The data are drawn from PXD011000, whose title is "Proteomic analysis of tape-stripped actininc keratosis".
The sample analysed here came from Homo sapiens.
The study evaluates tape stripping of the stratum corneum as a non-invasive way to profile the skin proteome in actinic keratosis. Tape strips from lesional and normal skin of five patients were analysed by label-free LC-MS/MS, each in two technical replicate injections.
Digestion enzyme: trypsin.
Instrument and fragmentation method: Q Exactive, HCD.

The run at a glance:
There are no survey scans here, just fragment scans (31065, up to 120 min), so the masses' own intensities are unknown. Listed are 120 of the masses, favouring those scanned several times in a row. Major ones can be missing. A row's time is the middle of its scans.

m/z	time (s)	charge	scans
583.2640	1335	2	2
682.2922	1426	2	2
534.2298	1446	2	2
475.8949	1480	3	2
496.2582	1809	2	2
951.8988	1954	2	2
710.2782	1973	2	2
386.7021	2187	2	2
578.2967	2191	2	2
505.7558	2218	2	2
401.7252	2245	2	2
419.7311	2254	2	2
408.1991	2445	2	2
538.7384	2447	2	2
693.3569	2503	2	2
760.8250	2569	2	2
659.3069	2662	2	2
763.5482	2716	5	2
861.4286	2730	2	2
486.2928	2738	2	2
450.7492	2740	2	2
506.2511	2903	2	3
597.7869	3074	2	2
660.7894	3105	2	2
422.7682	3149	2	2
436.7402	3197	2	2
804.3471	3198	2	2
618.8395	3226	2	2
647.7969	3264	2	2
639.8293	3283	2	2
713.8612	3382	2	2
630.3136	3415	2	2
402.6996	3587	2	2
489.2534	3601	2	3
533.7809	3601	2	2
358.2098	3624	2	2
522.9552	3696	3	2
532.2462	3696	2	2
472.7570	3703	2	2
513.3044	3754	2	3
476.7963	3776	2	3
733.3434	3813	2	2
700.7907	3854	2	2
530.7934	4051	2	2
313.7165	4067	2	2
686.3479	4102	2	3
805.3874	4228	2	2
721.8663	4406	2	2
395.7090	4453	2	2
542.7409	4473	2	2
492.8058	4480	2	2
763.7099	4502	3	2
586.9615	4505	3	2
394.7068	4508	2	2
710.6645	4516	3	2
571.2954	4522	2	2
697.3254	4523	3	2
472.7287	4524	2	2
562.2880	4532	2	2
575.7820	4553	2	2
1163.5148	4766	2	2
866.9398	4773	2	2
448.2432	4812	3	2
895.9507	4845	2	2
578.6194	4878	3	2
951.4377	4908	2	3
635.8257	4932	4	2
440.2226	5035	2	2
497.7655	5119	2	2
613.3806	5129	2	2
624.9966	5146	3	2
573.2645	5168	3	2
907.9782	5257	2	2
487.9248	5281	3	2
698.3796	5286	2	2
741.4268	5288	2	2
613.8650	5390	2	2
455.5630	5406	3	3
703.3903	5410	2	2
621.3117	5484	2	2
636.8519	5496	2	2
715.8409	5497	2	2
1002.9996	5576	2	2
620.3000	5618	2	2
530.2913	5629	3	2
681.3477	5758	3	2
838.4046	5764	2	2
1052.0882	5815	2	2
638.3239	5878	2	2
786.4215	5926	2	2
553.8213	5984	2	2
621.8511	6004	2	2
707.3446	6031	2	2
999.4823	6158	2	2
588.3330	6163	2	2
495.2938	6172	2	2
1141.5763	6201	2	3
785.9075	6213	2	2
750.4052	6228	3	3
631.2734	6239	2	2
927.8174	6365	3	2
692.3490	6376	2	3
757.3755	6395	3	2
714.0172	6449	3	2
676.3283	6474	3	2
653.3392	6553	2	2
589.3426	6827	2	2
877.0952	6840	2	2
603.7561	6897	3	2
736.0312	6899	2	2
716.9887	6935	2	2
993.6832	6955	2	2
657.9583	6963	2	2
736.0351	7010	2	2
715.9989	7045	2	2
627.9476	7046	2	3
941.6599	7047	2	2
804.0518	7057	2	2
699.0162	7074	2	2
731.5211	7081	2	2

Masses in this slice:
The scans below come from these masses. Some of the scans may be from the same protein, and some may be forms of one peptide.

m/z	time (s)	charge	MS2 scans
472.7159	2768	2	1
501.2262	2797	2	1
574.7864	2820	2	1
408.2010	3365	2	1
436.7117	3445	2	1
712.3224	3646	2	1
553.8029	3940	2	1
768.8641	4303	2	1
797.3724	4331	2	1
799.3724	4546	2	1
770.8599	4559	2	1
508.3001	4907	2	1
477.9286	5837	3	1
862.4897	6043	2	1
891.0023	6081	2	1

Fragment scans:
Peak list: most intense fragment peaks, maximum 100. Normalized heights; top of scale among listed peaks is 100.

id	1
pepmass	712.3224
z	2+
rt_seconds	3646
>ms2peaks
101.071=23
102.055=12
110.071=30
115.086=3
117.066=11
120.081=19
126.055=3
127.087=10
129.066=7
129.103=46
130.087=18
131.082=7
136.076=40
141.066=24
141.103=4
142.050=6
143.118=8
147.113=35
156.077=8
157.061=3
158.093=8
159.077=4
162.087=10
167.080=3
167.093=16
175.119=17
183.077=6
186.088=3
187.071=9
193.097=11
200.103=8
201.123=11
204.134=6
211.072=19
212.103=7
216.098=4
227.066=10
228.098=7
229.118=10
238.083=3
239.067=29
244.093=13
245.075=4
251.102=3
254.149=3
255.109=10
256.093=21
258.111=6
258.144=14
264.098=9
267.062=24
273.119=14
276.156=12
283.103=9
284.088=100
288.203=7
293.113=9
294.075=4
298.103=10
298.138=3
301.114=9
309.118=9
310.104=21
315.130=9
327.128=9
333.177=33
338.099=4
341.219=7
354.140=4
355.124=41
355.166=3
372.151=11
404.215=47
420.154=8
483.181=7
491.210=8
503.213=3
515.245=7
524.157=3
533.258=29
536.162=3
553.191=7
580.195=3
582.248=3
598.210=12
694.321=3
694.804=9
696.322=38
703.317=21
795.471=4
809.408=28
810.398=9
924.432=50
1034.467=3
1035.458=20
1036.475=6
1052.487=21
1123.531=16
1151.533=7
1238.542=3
Leading candidate: [Carbamidomethyl]-QDAQDLYEAGEK
Conf.: 40%
Lower-ranked matches: QD[Carbamidomethyl]AQDLYEAGEK (35%); another sequence or form (25%)
The site of the modification is ambiguous.
Interpreted peaks for the leading candidate: 284.088 b2-NH3; 924.432 y8; 404.215 y4; 129.103 y1-H2O; 355.124 b3-NH3; 136.076 immonium Y; 696.322 y6; 147.113 y1; 333.177 y3; 533.258 y5; 809.408 y7; 101.071 immonium Q; 703.317 precursor-H2O^2; 1052.487 y9; 1035.458 y9-NH3; 130.087 y1-NH3; 1123.531 y10; 273.119 a2; 258.144 y2-H2O; 244.093 QD internal; 598.210 b5-NH3; 102.055 immonium E; 276.156 y2; 201.123 DL-CO internal; 372.151 b3; 229.118 DL internal; 293.113 YE internal; 283.103 b2-H2O; 187.071 DA internal; 301.114 b2; 315.130 DAQ internal; 158.093 a1; 200.103 AQ internal; 515.245 y5-H2O; 483.181 b4-NH3; 129.066 AG internal; 159.077 DA-CO internal; 354.140 b3-H2O; 216.098 QD-CO internal; 186.088 b1

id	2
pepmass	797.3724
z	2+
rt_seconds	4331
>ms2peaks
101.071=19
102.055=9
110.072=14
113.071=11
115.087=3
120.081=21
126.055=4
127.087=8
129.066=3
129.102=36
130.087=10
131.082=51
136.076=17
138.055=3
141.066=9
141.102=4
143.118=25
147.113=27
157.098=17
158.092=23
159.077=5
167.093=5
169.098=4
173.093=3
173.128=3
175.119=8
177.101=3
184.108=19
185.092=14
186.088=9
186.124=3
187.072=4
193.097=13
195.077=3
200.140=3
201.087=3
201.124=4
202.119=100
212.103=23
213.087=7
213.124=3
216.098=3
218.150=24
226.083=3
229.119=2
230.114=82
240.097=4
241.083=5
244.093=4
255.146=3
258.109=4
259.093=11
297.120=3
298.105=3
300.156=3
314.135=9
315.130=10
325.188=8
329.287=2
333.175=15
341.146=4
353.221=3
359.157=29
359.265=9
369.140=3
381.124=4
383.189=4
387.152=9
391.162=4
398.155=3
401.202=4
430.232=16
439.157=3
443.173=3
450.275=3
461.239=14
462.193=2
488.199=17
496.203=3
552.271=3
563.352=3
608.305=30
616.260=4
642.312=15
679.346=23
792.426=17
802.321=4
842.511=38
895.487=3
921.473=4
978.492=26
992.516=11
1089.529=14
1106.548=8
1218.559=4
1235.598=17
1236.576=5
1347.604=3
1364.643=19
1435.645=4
Leading candidate: [Carbamidomethyl]-TAEEQGELAFQDAK
Conf.: 90%
Interpreted peaks: 202.119 a2; 230.114 b2; 131.082 a1; 129.102 y1-H2O; 608.305 y5; 359.157 b3; 147.113 y1; 978.492 y9; 218.150 y2; 158.092 QG-CO internal; 212.103 b2-H2O; 679.346 y6; 120.081 immonium F; 1364.643 y12; 101.071 immonium Q; 488.199 b4; 792.426 y7; 1235.598 y11; 333.175 y3; 461.239 y4; 1089.529 y10-NH3; 259.093 EE internal; 315.130 EQG internal; 130.087 y1-NH3; 186.088 QG internal; 102.055 immonium E; 387.152 EEQ internal; 1106.548 y10; 159.077 b1; 241.083 EE-H2O internal; 391.162 FQD internal; 802.321 b7; 258.109 EQ internal; 1218.559 y11-NH3; 244.093 QD internal; 341.146 b3-H2O; 240.097 EQ-H2O internal; 187.072 GE internal; 616.260 b5; 921.473 y8; 201.124 y2-NH3; 216.098 QD-CO internal; 201.087 AE internal; 1347.604 y12-NH3; 369.140 EEQ-H2O internal; 173.093 AE-CO internal; 300.156 GEL internal; 297.120 EQG-H2O internal; 200.140 y2-H2O

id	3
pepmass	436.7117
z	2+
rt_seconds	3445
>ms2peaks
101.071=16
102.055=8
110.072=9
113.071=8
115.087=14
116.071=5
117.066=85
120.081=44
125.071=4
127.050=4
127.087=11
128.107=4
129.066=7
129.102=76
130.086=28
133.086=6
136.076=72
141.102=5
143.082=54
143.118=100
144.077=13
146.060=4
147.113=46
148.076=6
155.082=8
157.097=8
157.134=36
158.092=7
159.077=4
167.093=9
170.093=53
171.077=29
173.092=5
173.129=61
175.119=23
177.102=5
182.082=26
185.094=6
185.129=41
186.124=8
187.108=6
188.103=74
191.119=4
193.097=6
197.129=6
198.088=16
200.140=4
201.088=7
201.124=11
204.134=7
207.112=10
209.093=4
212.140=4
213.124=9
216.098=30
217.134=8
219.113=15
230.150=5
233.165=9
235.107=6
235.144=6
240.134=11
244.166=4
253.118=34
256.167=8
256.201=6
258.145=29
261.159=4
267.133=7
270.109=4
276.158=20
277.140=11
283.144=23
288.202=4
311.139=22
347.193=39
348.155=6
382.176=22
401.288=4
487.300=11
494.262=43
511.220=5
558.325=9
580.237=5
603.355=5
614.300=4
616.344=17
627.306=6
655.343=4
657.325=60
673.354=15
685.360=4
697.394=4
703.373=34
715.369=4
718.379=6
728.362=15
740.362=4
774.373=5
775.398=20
Leading candidate: [Carbamidomethyl]-SAYFAEK
Conf.: 85%
Lower-ranked matches: another sequence or form (15%)
Interpreted peaks: 117.066 a1; 129.102 y1-H2O; 188.103 a2; 136.076 immonium Y; 657.325 y5; 147.113 y1; 120.081 immonium F; 494.262 y4; 347.193 y3; 216.098 b2; 258.145 y2-H2O; 130.086 y1-NH3; 382.176 AYF internal; 276.158 y2; 198.088 b2-H2O; 728.362 y6; 102.055 immonium E; 348.155 FAE internal; 511.220 YFAE internal

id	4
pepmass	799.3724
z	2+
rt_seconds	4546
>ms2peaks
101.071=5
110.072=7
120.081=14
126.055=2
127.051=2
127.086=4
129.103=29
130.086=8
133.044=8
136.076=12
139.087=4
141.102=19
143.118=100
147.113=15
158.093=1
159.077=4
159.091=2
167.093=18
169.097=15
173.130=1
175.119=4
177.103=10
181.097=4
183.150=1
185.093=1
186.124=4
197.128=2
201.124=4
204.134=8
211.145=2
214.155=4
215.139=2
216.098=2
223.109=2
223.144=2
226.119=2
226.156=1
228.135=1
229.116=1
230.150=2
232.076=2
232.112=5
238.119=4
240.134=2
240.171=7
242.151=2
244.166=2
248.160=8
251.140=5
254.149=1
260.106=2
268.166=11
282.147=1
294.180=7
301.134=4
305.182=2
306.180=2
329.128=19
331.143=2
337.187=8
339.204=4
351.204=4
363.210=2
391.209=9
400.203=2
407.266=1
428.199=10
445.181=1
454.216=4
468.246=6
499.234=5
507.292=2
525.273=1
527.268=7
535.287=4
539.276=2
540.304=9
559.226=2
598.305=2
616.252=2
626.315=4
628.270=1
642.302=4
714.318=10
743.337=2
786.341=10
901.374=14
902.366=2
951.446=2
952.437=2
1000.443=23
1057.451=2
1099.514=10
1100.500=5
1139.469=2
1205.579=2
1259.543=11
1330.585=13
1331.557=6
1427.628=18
Leading candidate: [Carbamidomethyl]-LPAC[Carbamidomethyl]VVDC[Carbamidomethyl]GTGYTK
Conf.: 85%
Lower-ranked matches: another sequence or form (15%)
Interpreted peaks: 143.118 a1; 129.103 y1-H2O; 1000.443 y9; 329.128 PAC[Carbamidomethyl] internal; 141.102 PA-CO internal; 1427.628 y13; 169.097 PA internal; 147.113 y1; 901.374 y8; 1330.585 y12; 136.076 immonium Y; 1259.543 y11; 268.166 b2; 714.318 y13^2; 786.341 y7; 428.199 PAC[Carbamidomethyl]V internal; 1099.514 y10; 133.044 immonium C(cam); 130.086 y1-NH3; 248.160 y2; 240.171 a2; 527.268 PAC[Carbamidomethyl]VV internal; 468.246 y4; 232.112 C[Carbamidomethyl]V-CO internal; 499.234 b4; 339.204 b3; 626.315 y6; 159.077 GT internal; 230.150 y2-H2O; 260.106 C[Carbamidomethyl]V internal; 232.076 AC[Carbamidomethyl] internal; 216.098 GTG internal; 331.143 AC[Carbamidomethyl]V internal; 598.305 b5

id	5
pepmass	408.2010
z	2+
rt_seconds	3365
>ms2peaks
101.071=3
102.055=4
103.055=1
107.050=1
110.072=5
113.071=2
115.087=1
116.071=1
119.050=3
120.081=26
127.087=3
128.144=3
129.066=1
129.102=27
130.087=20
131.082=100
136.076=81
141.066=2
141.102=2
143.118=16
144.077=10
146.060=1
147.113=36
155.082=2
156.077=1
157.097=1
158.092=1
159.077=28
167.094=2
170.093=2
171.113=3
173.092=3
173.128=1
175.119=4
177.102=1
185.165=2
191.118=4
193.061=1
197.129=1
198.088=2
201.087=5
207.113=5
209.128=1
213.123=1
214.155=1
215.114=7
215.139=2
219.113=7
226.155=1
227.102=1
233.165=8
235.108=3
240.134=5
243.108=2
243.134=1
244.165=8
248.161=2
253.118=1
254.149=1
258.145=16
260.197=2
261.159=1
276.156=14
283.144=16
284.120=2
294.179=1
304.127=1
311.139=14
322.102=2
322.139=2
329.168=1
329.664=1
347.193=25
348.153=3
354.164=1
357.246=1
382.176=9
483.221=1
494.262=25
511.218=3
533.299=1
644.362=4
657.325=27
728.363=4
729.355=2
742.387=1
Against scan 3, this peptide measures about 57.02 Da lighter. The peaks in common include scan 3's y1, y2, y3, y4, y5 and y6. Moved by the same mass: scan 3's b2 to 159.077.
Leading candidate: SAYFAEK
Conf.: 99%
Interpreted peaks: 131.082 a2; 136.076 immonium Y; 147.113 y1; 159.077 b2; 129.102 y1-H2O; 657.325 y5; 120.081 immonium F; 347.193 y3; 494.262 y4; 130.087 y1-NH3; 283.144 YF-CO internal; 258.145 y2-H2O; 276.156 y2; 311.139 YF internal; 382.176 AYF internal; 219.113 FA internal; 207.113 AY-CO internal; 201.087 AE internal; 728.363 y6; 102.055 immonium E; 191.118 FA-CO internal; 173.092 AE-CO internal; 348.153 FAE internal; 511.218 YFAE internal; 235.108 AY internal; 322.139 b3; 141.066 b2-H2O; 329.168 y5^2; 304.127 b3-H2O

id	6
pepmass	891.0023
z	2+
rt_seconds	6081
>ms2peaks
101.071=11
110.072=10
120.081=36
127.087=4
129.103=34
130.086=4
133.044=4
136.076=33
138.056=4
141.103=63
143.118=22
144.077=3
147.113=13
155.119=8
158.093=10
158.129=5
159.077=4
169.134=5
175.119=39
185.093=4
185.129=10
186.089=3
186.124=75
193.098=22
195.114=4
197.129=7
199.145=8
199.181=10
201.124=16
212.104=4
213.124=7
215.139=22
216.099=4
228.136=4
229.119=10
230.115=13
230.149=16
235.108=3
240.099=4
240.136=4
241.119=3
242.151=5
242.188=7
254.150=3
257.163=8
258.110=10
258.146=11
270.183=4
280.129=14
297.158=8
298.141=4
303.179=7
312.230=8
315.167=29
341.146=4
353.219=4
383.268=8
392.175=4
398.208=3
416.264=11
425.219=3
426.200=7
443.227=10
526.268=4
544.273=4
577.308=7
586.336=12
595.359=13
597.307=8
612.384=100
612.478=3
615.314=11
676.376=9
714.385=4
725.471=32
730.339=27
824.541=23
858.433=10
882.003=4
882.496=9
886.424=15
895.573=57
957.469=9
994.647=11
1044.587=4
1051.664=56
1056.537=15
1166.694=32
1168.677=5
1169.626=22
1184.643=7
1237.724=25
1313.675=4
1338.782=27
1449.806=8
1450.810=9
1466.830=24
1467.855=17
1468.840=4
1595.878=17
Leading candidate: [Carbamidomethyl]-KEQTADGVAVIPVLQR
Conf.: 85%
Lower-ranked matches: another sequence or form (15%)
Interpreted peaks: 612.384 y5; 186.124 b1; 895.573 y8; 1051.664 y10; 175.119 y1; 725.471 y6; 1166.694 y11; 315.167 b2; 1338.782 y13; 730.339 b6; 1237.724 y12; 1466.830 y14; 824.541 y7; 1169.626 b11; 1595.878 y15; 886.424 b8; 1056.537 b10; 595.359 y5-NH3; 230.115 QT internal; 101.071 immonium Q; 615.314 b5; 416.264 y3; 994.647 y9; 158.093 y1-NH3; 443.227 b3; 258.110 EQ internal; 858.433 a8; 957.469 b9; 882.496 precursor-NH3^2; 1450.810 y14-NH3 13C; 383.268 VAVI internal; 297.158 b2-H2O; 597.307 b5-H2O; 1449.806 y14-NH3; 426.200 b3-NH3; 197.129 PV internal; 303.179 y2; 169.134 PV-CO internal; 158.129 a1; 242.151 LQ internal; 544.273 b4; 270.183 VAV internal; 212.104 QT-H2O internal; 228.136 GVA internal; 298.141 b2-NH3; 240.099 EQ-H2O internal; 526.268 b4-H2O; 882.003 precursor-H2O^2; 425.219 b3-H2O

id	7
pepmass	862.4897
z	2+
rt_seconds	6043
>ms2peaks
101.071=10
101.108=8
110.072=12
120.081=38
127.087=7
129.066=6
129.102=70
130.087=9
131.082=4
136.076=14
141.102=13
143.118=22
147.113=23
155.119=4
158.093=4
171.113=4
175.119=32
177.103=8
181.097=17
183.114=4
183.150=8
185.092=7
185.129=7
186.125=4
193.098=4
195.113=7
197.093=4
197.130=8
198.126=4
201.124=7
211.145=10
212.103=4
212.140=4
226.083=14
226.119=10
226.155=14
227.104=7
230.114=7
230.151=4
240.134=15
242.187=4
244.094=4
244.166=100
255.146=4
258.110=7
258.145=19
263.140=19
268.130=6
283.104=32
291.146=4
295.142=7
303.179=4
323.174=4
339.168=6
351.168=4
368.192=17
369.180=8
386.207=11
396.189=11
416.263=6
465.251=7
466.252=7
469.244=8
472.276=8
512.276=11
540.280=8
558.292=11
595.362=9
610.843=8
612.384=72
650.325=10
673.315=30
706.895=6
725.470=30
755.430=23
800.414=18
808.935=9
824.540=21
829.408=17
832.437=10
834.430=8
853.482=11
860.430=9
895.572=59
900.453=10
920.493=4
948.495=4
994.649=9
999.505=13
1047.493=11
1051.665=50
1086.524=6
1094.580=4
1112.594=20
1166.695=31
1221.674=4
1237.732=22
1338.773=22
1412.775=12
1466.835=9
Relative to scan 6, the neutral mass is about 57.03 Da lighter. Recurring here: scan 6's y7, y8, y9, y10, y11, y12, y13 and y14. Moved by the same mass: scan 6's b2 to 258.145, b3 to 386.207, b5 to 558.292, b6 to 673.315, b8 to 829.408.
Leading candidate: KEQTADGVAVIPVLQR
Conf.: 99%
Interpreted peaks: 612.384 y5; 895.572 y8; 1051.665 y10; 175.119 y1; 1166.695 y11; 725.470 y6; 673.315 b6; 143.118 VA-CO internal; 1237.732 y12; 1338.773 y13; 824.540 y7; 1112.594 b11; 258.145 b2; 368.192 b3-H2O; 829.408 b8; 240.134 b2-H2O; 999.505 b10; 386.207 b3; 853.482 precursor-H2O^2; 558.292 b5; 101.071 immonium Q; 900.453 b9; 211.145 IP internal; 994.649 y9; 1466.835 y14; 595.362 y5-NH3; 369.180 b3-NH3; 540.280 b5-H2O; 469.244 b4-H2O; 101.108 a1; 183.150 IP-CO internal; 197.130 PV internal; 258.110 EQ internal; 230.114 QT internal; 416.263 y3; 303.179 y2; 230.151 a2; 171.113 VA internal; 212.103 QT-H2O internal; 158.093 y1-NH3; 244.094 ADG internal; 1094.580 b11-H2O

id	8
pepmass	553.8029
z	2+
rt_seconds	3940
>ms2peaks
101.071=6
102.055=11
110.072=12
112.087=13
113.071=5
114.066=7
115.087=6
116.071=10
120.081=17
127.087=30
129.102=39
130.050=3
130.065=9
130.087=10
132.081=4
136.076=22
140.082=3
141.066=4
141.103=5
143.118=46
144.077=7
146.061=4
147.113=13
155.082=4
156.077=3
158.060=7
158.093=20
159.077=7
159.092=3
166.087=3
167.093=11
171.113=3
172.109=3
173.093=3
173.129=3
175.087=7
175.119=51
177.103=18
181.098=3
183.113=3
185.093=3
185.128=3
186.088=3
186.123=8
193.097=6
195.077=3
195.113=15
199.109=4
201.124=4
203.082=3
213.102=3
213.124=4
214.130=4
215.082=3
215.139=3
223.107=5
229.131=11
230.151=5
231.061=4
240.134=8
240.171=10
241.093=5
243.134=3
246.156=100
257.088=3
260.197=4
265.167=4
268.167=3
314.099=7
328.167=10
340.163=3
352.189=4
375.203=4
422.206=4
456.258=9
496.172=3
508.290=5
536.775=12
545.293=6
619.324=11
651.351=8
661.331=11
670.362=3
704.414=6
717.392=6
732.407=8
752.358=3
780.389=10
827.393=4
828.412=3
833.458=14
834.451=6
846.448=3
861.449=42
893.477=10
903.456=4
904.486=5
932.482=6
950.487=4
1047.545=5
Leading candidate: [Carbamidomethyl]-RIEYIEAR
Conf.: 75%
Lower-ranked matches: another sequence or form (25%)
Interpreted peaks: 246.156 y2; 175.119 y1; 861.449 b6; 136.076 immonium Y; 158.093 y1-NH3; 833.458 a6; 112.087 immonium R-NH3; 619.324 b4; 102.055 immonium E; 229.131 y2-NH3; 780.389 y6; 893.477 y7; 456.258 b3; 651.351 y5; 732.407 b5; 932.482 b7; 545.293 precursor-NH3^2; 704.414 a5; 904.486 a7; 375.203 y3; 214.130 b1

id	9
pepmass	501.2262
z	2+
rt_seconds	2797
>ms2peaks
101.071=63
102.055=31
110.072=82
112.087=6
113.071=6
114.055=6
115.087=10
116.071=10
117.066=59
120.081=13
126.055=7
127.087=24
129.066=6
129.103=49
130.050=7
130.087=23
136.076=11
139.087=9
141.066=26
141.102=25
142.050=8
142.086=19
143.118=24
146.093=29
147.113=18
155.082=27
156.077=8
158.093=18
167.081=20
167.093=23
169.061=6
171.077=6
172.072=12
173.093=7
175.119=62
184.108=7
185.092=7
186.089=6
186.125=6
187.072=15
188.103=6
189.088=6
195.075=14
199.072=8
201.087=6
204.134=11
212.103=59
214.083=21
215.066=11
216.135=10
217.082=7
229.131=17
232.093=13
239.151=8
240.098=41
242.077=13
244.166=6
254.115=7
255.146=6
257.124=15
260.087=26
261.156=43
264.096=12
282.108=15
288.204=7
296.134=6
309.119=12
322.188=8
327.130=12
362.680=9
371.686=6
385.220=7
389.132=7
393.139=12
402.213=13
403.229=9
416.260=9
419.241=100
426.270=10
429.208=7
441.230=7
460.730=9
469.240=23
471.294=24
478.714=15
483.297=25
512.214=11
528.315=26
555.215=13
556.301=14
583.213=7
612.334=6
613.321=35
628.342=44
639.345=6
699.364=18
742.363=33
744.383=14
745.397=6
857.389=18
Leading candidate: [Carbamidomethyl]-SDEGHPFR
Conf.: 90%
Interpreted peaks: 419.241 y3; 110.072 immonium H; 175.119 y1; 117.066 a1; 613.321 y5; 742.363 y6; 102.055 immonium E; 260.087 b2; 158.093 y1-NH3; 857.389 y7; 556.301 y4; 120.081 immonium F; 232.093 a2; 242.077 b2-H2O; 555.215 a5; 402.213 y3-NH3; 362.680 y6-H2O^2; 322.188 y2; 389.132 b3; 583.213 b5; 371.686 y6^2; 112.087 immonium R-NH3

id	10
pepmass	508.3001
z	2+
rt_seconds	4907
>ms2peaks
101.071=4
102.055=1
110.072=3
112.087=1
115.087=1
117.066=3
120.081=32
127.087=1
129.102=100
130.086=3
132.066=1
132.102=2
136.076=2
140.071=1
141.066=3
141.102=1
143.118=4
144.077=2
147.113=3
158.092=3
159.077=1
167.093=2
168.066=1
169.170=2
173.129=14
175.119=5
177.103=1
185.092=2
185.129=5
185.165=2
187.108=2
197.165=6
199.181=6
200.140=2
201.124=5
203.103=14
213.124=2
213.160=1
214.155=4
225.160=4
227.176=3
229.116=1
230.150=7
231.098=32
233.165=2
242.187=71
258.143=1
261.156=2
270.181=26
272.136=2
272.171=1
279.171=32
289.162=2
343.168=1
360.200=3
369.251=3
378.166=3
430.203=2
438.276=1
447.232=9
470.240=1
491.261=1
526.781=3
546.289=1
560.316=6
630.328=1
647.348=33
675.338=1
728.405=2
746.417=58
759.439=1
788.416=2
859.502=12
Leading candidate: [Carbamidomethyl]-VLVSLSAGGR
Conf.: 85%
Lower-ranked matches: another sequence or form (15%)
Interpreted peaks: 129.102 a1; 242.187 a2; 746.417 y8; 647.348 y7; 270.181 b2; 173.129 SL-CO internal; 859.502 y9; 447.232 y5; 560.316 y6; 201.124 SL internal; 175.119 y1; 360.200 y4; 369.251 b3; 158.092 y1-NH3; 141.066 SA-H2O internal; 289.162 y3; 728.405 y8-H2O; 272.136 y3-NH3; 185.165 LV-CO internal; 187.108 VS internal; 430.203 y5-NH3; 438.276 b4-H2O; 159.077 SA internal; 112.087 immonium R-NH3; 213.160 LV internal

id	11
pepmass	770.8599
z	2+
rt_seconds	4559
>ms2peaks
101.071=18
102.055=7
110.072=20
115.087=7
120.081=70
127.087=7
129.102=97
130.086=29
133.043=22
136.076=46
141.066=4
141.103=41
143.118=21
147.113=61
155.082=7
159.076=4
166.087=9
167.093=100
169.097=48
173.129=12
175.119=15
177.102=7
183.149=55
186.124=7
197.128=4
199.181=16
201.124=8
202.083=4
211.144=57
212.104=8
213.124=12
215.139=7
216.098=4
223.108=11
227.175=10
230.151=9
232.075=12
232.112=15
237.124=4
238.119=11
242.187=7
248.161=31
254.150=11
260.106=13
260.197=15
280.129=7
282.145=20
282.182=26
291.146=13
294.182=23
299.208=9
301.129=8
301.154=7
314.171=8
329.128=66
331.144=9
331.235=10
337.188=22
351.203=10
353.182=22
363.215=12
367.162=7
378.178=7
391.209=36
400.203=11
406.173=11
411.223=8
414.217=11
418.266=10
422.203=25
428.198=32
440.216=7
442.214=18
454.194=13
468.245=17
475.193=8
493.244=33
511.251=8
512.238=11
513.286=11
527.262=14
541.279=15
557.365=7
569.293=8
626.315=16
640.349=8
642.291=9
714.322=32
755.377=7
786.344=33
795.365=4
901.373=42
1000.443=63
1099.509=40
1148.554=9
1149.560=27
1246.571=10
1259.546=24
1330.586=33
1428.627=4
Compared with scan 4, this peptide measures about 57.02 Da lighter. Recurring here: scan 4's y6, y7, y8, y9, y10, y11, y12 and y13^2. Moved by the same mass: scan 4's b2 to 211.144, b3 to 282.182, b4 to 442.214, b5 to 541.279.
Leading candidate: LPAC[Carbamidomethyl]VVDC[Carbamidomethyl]GTGYTK
Conf.: 99%
Interpreted peaks: 129.102 y1-H2O; 329.128 PAC[Carbamidomethyl] internal; 1000.443 y9; 147.113 y1; 211.144 b2; 183.149 a2; 136.076 immonium Y; 901.373 y8; 1099.509 y10; 786.344 y7; 1330.586 y12; 714.322 y13^2; 428.198 PAC[Carbamidomethyl]V internal; 248.161 y2; 130.086 y1-NH3; 282.182 b3; 1259.546 y11; 133.043 immonium C(cam); 442.214 b4; 468.245 y4; 626.315 y6; 541.279 b5; 527.262 PAC[Carbamidomethyl]VV internal; 513.286 a5; 414.217 a4; 331.144 AC[Carbamidomethyl]V internal; 230.151 y2-H2O; 642.291 PAC[Carbamidomethyl]VVD internal; 411.223 y3; 640.349 b6; 314.171 VVD internal; 569.293 y5; 755.377 b7; 216.098 GTG internal

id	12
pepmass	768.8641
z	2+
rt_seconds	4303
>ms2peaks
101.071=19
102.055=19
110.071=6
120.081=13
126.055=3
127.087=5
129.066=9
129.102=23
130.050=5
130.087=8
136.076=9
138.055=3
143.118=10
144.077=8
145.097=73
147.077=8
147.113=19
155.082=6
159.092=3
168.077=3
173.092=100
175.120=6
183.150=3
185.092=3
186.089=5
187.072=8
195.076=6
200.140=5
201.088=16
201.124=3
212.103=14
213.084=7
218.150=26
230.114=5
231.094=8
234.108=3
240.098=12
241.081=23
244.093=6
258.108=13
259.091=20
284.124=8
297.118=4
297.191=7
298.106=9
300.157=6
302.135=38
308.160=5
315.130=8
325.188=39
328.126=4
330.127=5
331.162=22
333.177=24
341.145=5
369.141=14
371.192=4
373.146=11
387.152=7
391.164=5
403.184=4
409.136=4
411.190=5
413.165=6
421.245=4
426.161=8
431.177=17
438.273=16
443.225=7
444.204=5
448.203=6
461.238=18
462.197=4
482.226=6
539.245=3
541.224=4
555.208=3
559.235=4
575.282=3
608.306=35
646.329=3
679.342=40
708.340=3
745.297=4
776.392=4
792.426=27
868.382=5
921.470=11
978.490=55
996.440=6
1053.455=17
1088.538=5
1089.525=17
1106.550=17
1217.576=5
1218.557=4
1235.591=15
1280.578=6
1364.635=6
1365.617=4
Compared with scan 2, the neutral mass is about 57.02 Da lighter. The peaks in common include that scan's y5, y6, y7, y8, y9, y10, y11 and y12. Moved by the same mass: that scan's b2 to 173.092, b3 to 302.135, b4 to 431.177, b5 to 559.235, b7 to 745.297.
Leading candidate: TAEEQGELAFQDAK
Conf.: 99%
Interpreted peaks: 173.092 b2; 145.097 a2; 978.490 y9; 679.342 y6; 302.135 b3; 608.306 y5; 792.426 y7; 218.150 y2; 333.177 y3; 129.102 y1-H2O; 241.081 EE-H2O internal; 259.091 EE internal; 101.071 immonium Q; 147.113 y1; 102.055 immonium E; 461.238 y4; 431.177 b4; 1106.550 y10; 1089.525 y10-NH3; 201.088 AE internal; 1235.591 y11; 369.141 EEQ-H2O internal; 258.108 EQ internal; 120.081 immonium F; 240.098 EQ-H2O internal; 921.470 y8; 284.124 b3-H2O; 315.130 EQG internal; 130.087 y1-NH3; 187.072 GE internal; 443.225 y4-H2O; 387.152 EEQ internal; 1364.635 y12; 244.093 QD internal; 413.165 b4-H2O; 300.157 GEL internal; 155.082 b2-H2O; 200.140 y2-H2O; 391.164 FQD internal; 186.089 QG internal; 1217.576 y11-H2O; 330.127 AEE internal; 230.114 EQ-CO internal; 1088.538 y10-H2O; 403.184 a4; 559.235 b5; 297.118 EQG-H2O internal; 371.192 GELA internal; 541.224 b5-H2O; 745.297 b7; 462.197 AFQD internal; 1218.557 y11-NH3; 201.124 y2-NH3

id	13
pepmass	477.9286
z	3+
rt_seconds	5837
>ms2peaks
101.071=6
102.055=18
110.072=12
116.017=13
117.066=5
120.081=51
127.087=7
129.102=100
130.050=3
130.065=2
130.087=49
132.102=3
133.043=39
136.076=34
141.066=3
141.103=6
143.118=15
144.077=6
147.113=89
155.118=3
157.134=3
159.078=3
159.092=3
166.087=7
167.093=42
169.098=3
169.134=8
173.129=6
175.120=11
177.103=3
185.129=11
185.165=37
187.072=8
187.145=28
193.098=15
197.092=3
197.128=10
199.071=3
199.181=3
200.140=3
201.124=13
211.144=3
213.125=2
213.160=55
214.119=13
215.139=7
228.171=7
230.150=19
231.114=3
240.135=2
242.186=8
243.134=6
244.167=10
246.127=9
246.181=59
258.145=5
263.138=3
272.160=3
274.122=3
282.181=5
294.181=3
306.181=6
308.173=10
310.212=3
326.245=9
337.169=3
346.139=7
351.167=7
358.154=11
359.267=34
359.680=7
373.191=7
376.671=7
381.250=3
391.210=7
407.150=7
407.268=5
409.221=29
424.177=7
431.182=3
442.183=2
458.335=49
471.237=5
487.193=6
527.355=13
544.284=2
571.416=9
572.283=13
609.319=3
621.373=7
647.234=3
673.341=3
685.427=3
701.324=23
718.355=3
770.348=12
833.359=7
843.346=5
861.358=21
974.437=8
Leading candidate: TLH[Carbamidomethyl]YEC[Carbamidomethyl]IVLVK
Conf.: 65%
Lower-ranked matches: [Carbamidomethyl]-TLHYEC[Carbamidomethyl]IVLVK (25%)
The site of the modification is ambiguous.
Interpreted peaks for the leading candidate: 129.102 y1-H2O; 147.113 y1; 246.181 y2; 130.087 y1-NH3; 458.335 y4; 133.043 immonium C(cam); 359.267 y3; 136.076 immonium Y; 409.221 b3; 187.145 a2; 701.324 b5; 861.358 b6; 102.055 immonium E; 572.283 b4; 110.072 immonium H; 197.128 b2-H2O; 326.245 IVL internal; 571.416 y5; 974.437 b7; 351.167 b5^2; 833.359 a6; 228.171 y2-H2O; 373.191 C[Carbamidomethyl]IV internal; 215.139 b2; 391.210 b3-H2O; 487.193 H[Carbamidomethyl]YE internal; 471.237 LH[Carbamidomethyl]Y internal; 843.346 b6-H2O; 431.182 b6^2; 609.319 y9^2

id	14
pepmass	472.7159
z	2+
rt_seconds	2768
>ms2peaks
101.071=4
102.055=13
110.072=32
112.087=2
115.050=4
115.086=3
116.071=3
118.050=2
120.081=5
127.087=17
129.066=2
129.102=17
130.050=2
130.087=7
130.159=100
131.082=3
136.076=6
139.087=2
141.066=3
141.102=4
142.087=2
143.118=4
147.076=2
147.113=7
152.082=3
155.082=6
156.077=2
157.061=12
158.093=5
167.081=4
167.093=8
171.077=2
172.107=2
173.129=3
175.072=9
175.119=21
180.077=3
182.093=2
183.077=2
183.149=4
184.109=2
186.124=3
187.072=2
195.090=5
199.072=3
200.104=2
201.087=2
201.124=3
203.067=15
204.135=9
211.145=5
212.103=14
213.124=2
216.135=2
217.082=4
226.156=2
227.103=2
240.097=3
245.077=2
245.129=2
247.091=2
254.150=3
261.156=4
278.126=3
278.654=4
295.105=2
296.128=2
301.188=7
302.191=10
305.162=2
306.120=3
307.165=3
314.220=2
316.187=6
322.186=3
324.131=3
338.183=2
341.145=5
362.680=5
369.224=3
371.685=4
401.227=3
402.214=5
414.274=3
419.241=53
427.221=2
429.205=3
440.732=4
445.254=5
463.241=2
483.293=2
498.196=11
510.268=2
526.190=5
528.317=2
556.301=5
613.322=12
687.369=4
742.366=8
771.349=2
Relative to scan 9, this peptide measures about 57.02 Da lighter. Recurring here: scan 9's y1, y2, y3, y4, y5, y6 and y6^2. Shifted by that mass: that scan's b2 to 203.067, b5 to 526.190.
Leading candidate: SDEGHPFR
Conf.: 99%
Interpreted peaks: 419.241 y3; 110.072 immonium H; 175.119 y1; 203.067 b2; 102.055 immonium E; 613.322 y5; 498.196 a5; 175.072 a2; 742.366 y6; 556.301 y4; 526.190 b5; 362.680 y6-H2O^2; 120.081 immonium F; 158.093 y1-NH3; 402.214 y3-NH3; 278.654 y4^2; 371.685 y6^2; 324.131 EGH internal; 306.120 EGH-H2O internal; 322.186 y2; 307.165 y5^2; 305.162 y2-NH3; 112.087 immonium R-NH3

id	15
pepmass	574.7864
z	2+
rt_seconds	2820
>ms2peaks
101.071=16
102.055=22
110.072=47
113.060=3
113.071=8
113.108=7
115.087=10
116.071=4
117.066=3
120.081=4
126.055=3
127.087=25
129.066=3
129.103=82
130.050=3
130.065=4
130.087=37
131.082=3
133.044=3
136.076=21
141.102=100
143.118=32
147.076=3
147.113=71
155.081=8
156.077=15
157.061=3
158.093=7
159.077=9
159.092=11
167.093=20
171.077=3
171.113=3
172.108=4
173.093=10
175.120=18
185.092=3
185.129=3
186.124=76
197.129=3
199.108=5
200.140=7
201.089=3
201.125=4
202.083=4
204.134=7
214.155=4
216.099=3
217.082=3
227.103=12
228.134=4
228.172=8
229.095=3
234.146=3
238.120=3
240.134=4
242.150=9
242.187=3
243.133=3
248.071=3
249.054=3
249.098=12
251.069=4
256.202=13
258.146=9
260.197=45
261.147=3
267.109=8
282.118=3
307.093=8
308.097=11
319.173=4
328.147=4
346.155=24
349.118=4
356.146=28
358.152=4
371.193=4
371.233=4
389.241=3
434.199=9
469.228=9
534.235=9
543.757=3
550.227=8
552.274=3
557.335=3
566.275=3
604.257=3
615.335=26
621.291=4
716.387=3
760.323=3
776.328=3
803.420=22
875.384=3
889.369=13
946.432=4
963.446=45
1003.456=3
Leading candidate: [Carbamidomethyl]-KC[Carbamidomethyl]STPEEIK
Conf.: 85%
Lower-ranked matches: K[Carbamidomethyl]C[Carbamidomethyl]STPEEIK (5%)
The site of the modification is ambiguous.
Interpreted peaks for the leading candidate: 129.103 y1-H2O; 186.124 b1; 147.113 y1; 963.446 y8; 260.197 y2; 130.087 y1-NH3; 356.146 PEE internal; 615.335 y5; 346.155 b2; 803.420 y7; 102.055 immonium E; 889.369 b7; 469.228 PEEI internal; 534.235 b4; 328.147 b2-H2O; 371.233 y3-H2O; 349.118 C[Carbamidomethyl]ST internal; 716.387 y6; 242.187 y2-H2O; 133.044 immonium C(cam); 389.241 y3; 566.275 precursor-NH3^2

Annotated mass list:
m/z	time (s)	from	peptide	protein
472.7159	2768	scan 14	SDEGHPFR	RTN4
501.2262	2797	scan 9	[Carbamidomethyl]-SDEGHPFR	RTN4
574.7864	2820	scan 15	[Carbamidomethyl]-KC[Carbamidomethyl]STPEEIK (site uncertain)	DSTN
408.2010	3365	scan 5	SAYFAEK	ANXA4
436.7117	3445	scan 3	[Carbamidomethyl]-SAYFAEK	ANXA4
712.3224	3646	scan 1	[Carbamidomethyl]-QDAQDLYEAGEK (only a guess)	ANXA4, if the peptide is right
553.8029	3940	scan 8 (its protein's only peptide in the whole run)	[Carbamidomethyl]-RIEYIEAR (uncertain)	BRK1, if the peptide is right (rests on one peptide)
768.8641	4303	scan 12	TAEEQGELAFQDAK	KRT80 (or a close relative)
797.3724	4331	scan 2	[Carbamidomethyl]-TAEEQGELAFQDAK	KRT80 (or a close relative)
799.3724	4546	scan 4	[Carbamidomethyl]-LPAC[Carbamidomethyl]VVDC[Carbamidomethyl]GTGYTK	ACTR3
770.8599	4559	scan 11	LPAC[Carbamidomethyl]VVDC[Carbamidomethyl]GTGYTK	ACTR3
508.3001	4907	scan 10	[Carbamidomethyl]-VLVSLSAGGR	ANXA4
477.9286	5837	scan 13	TLH[Carbamidomethyl]YEC[Carbamidomethyl]IVLVK (site uncertain)	NUDT5
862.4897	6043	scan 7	KEQTADGVAVIPVLQR	NUDT5
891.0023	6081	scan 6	[Carbamidomethyl]-KEQTADGVAVIPVLQR	NUDT5

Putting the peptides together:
- Scans 3, 5 and 10: 2 peptides of Annexin A4 (ANXA4, P09525). These scans cover residues 151-160 and 247-253 of its 319 residues. Scan 1 may belong here too.
- Scans 6, 7 and 13: 2 peptides of ADP-sugar pyrophosphatase (NUDT5, Q9UKK9). These scans cover residues 55-81 of its 219 residues.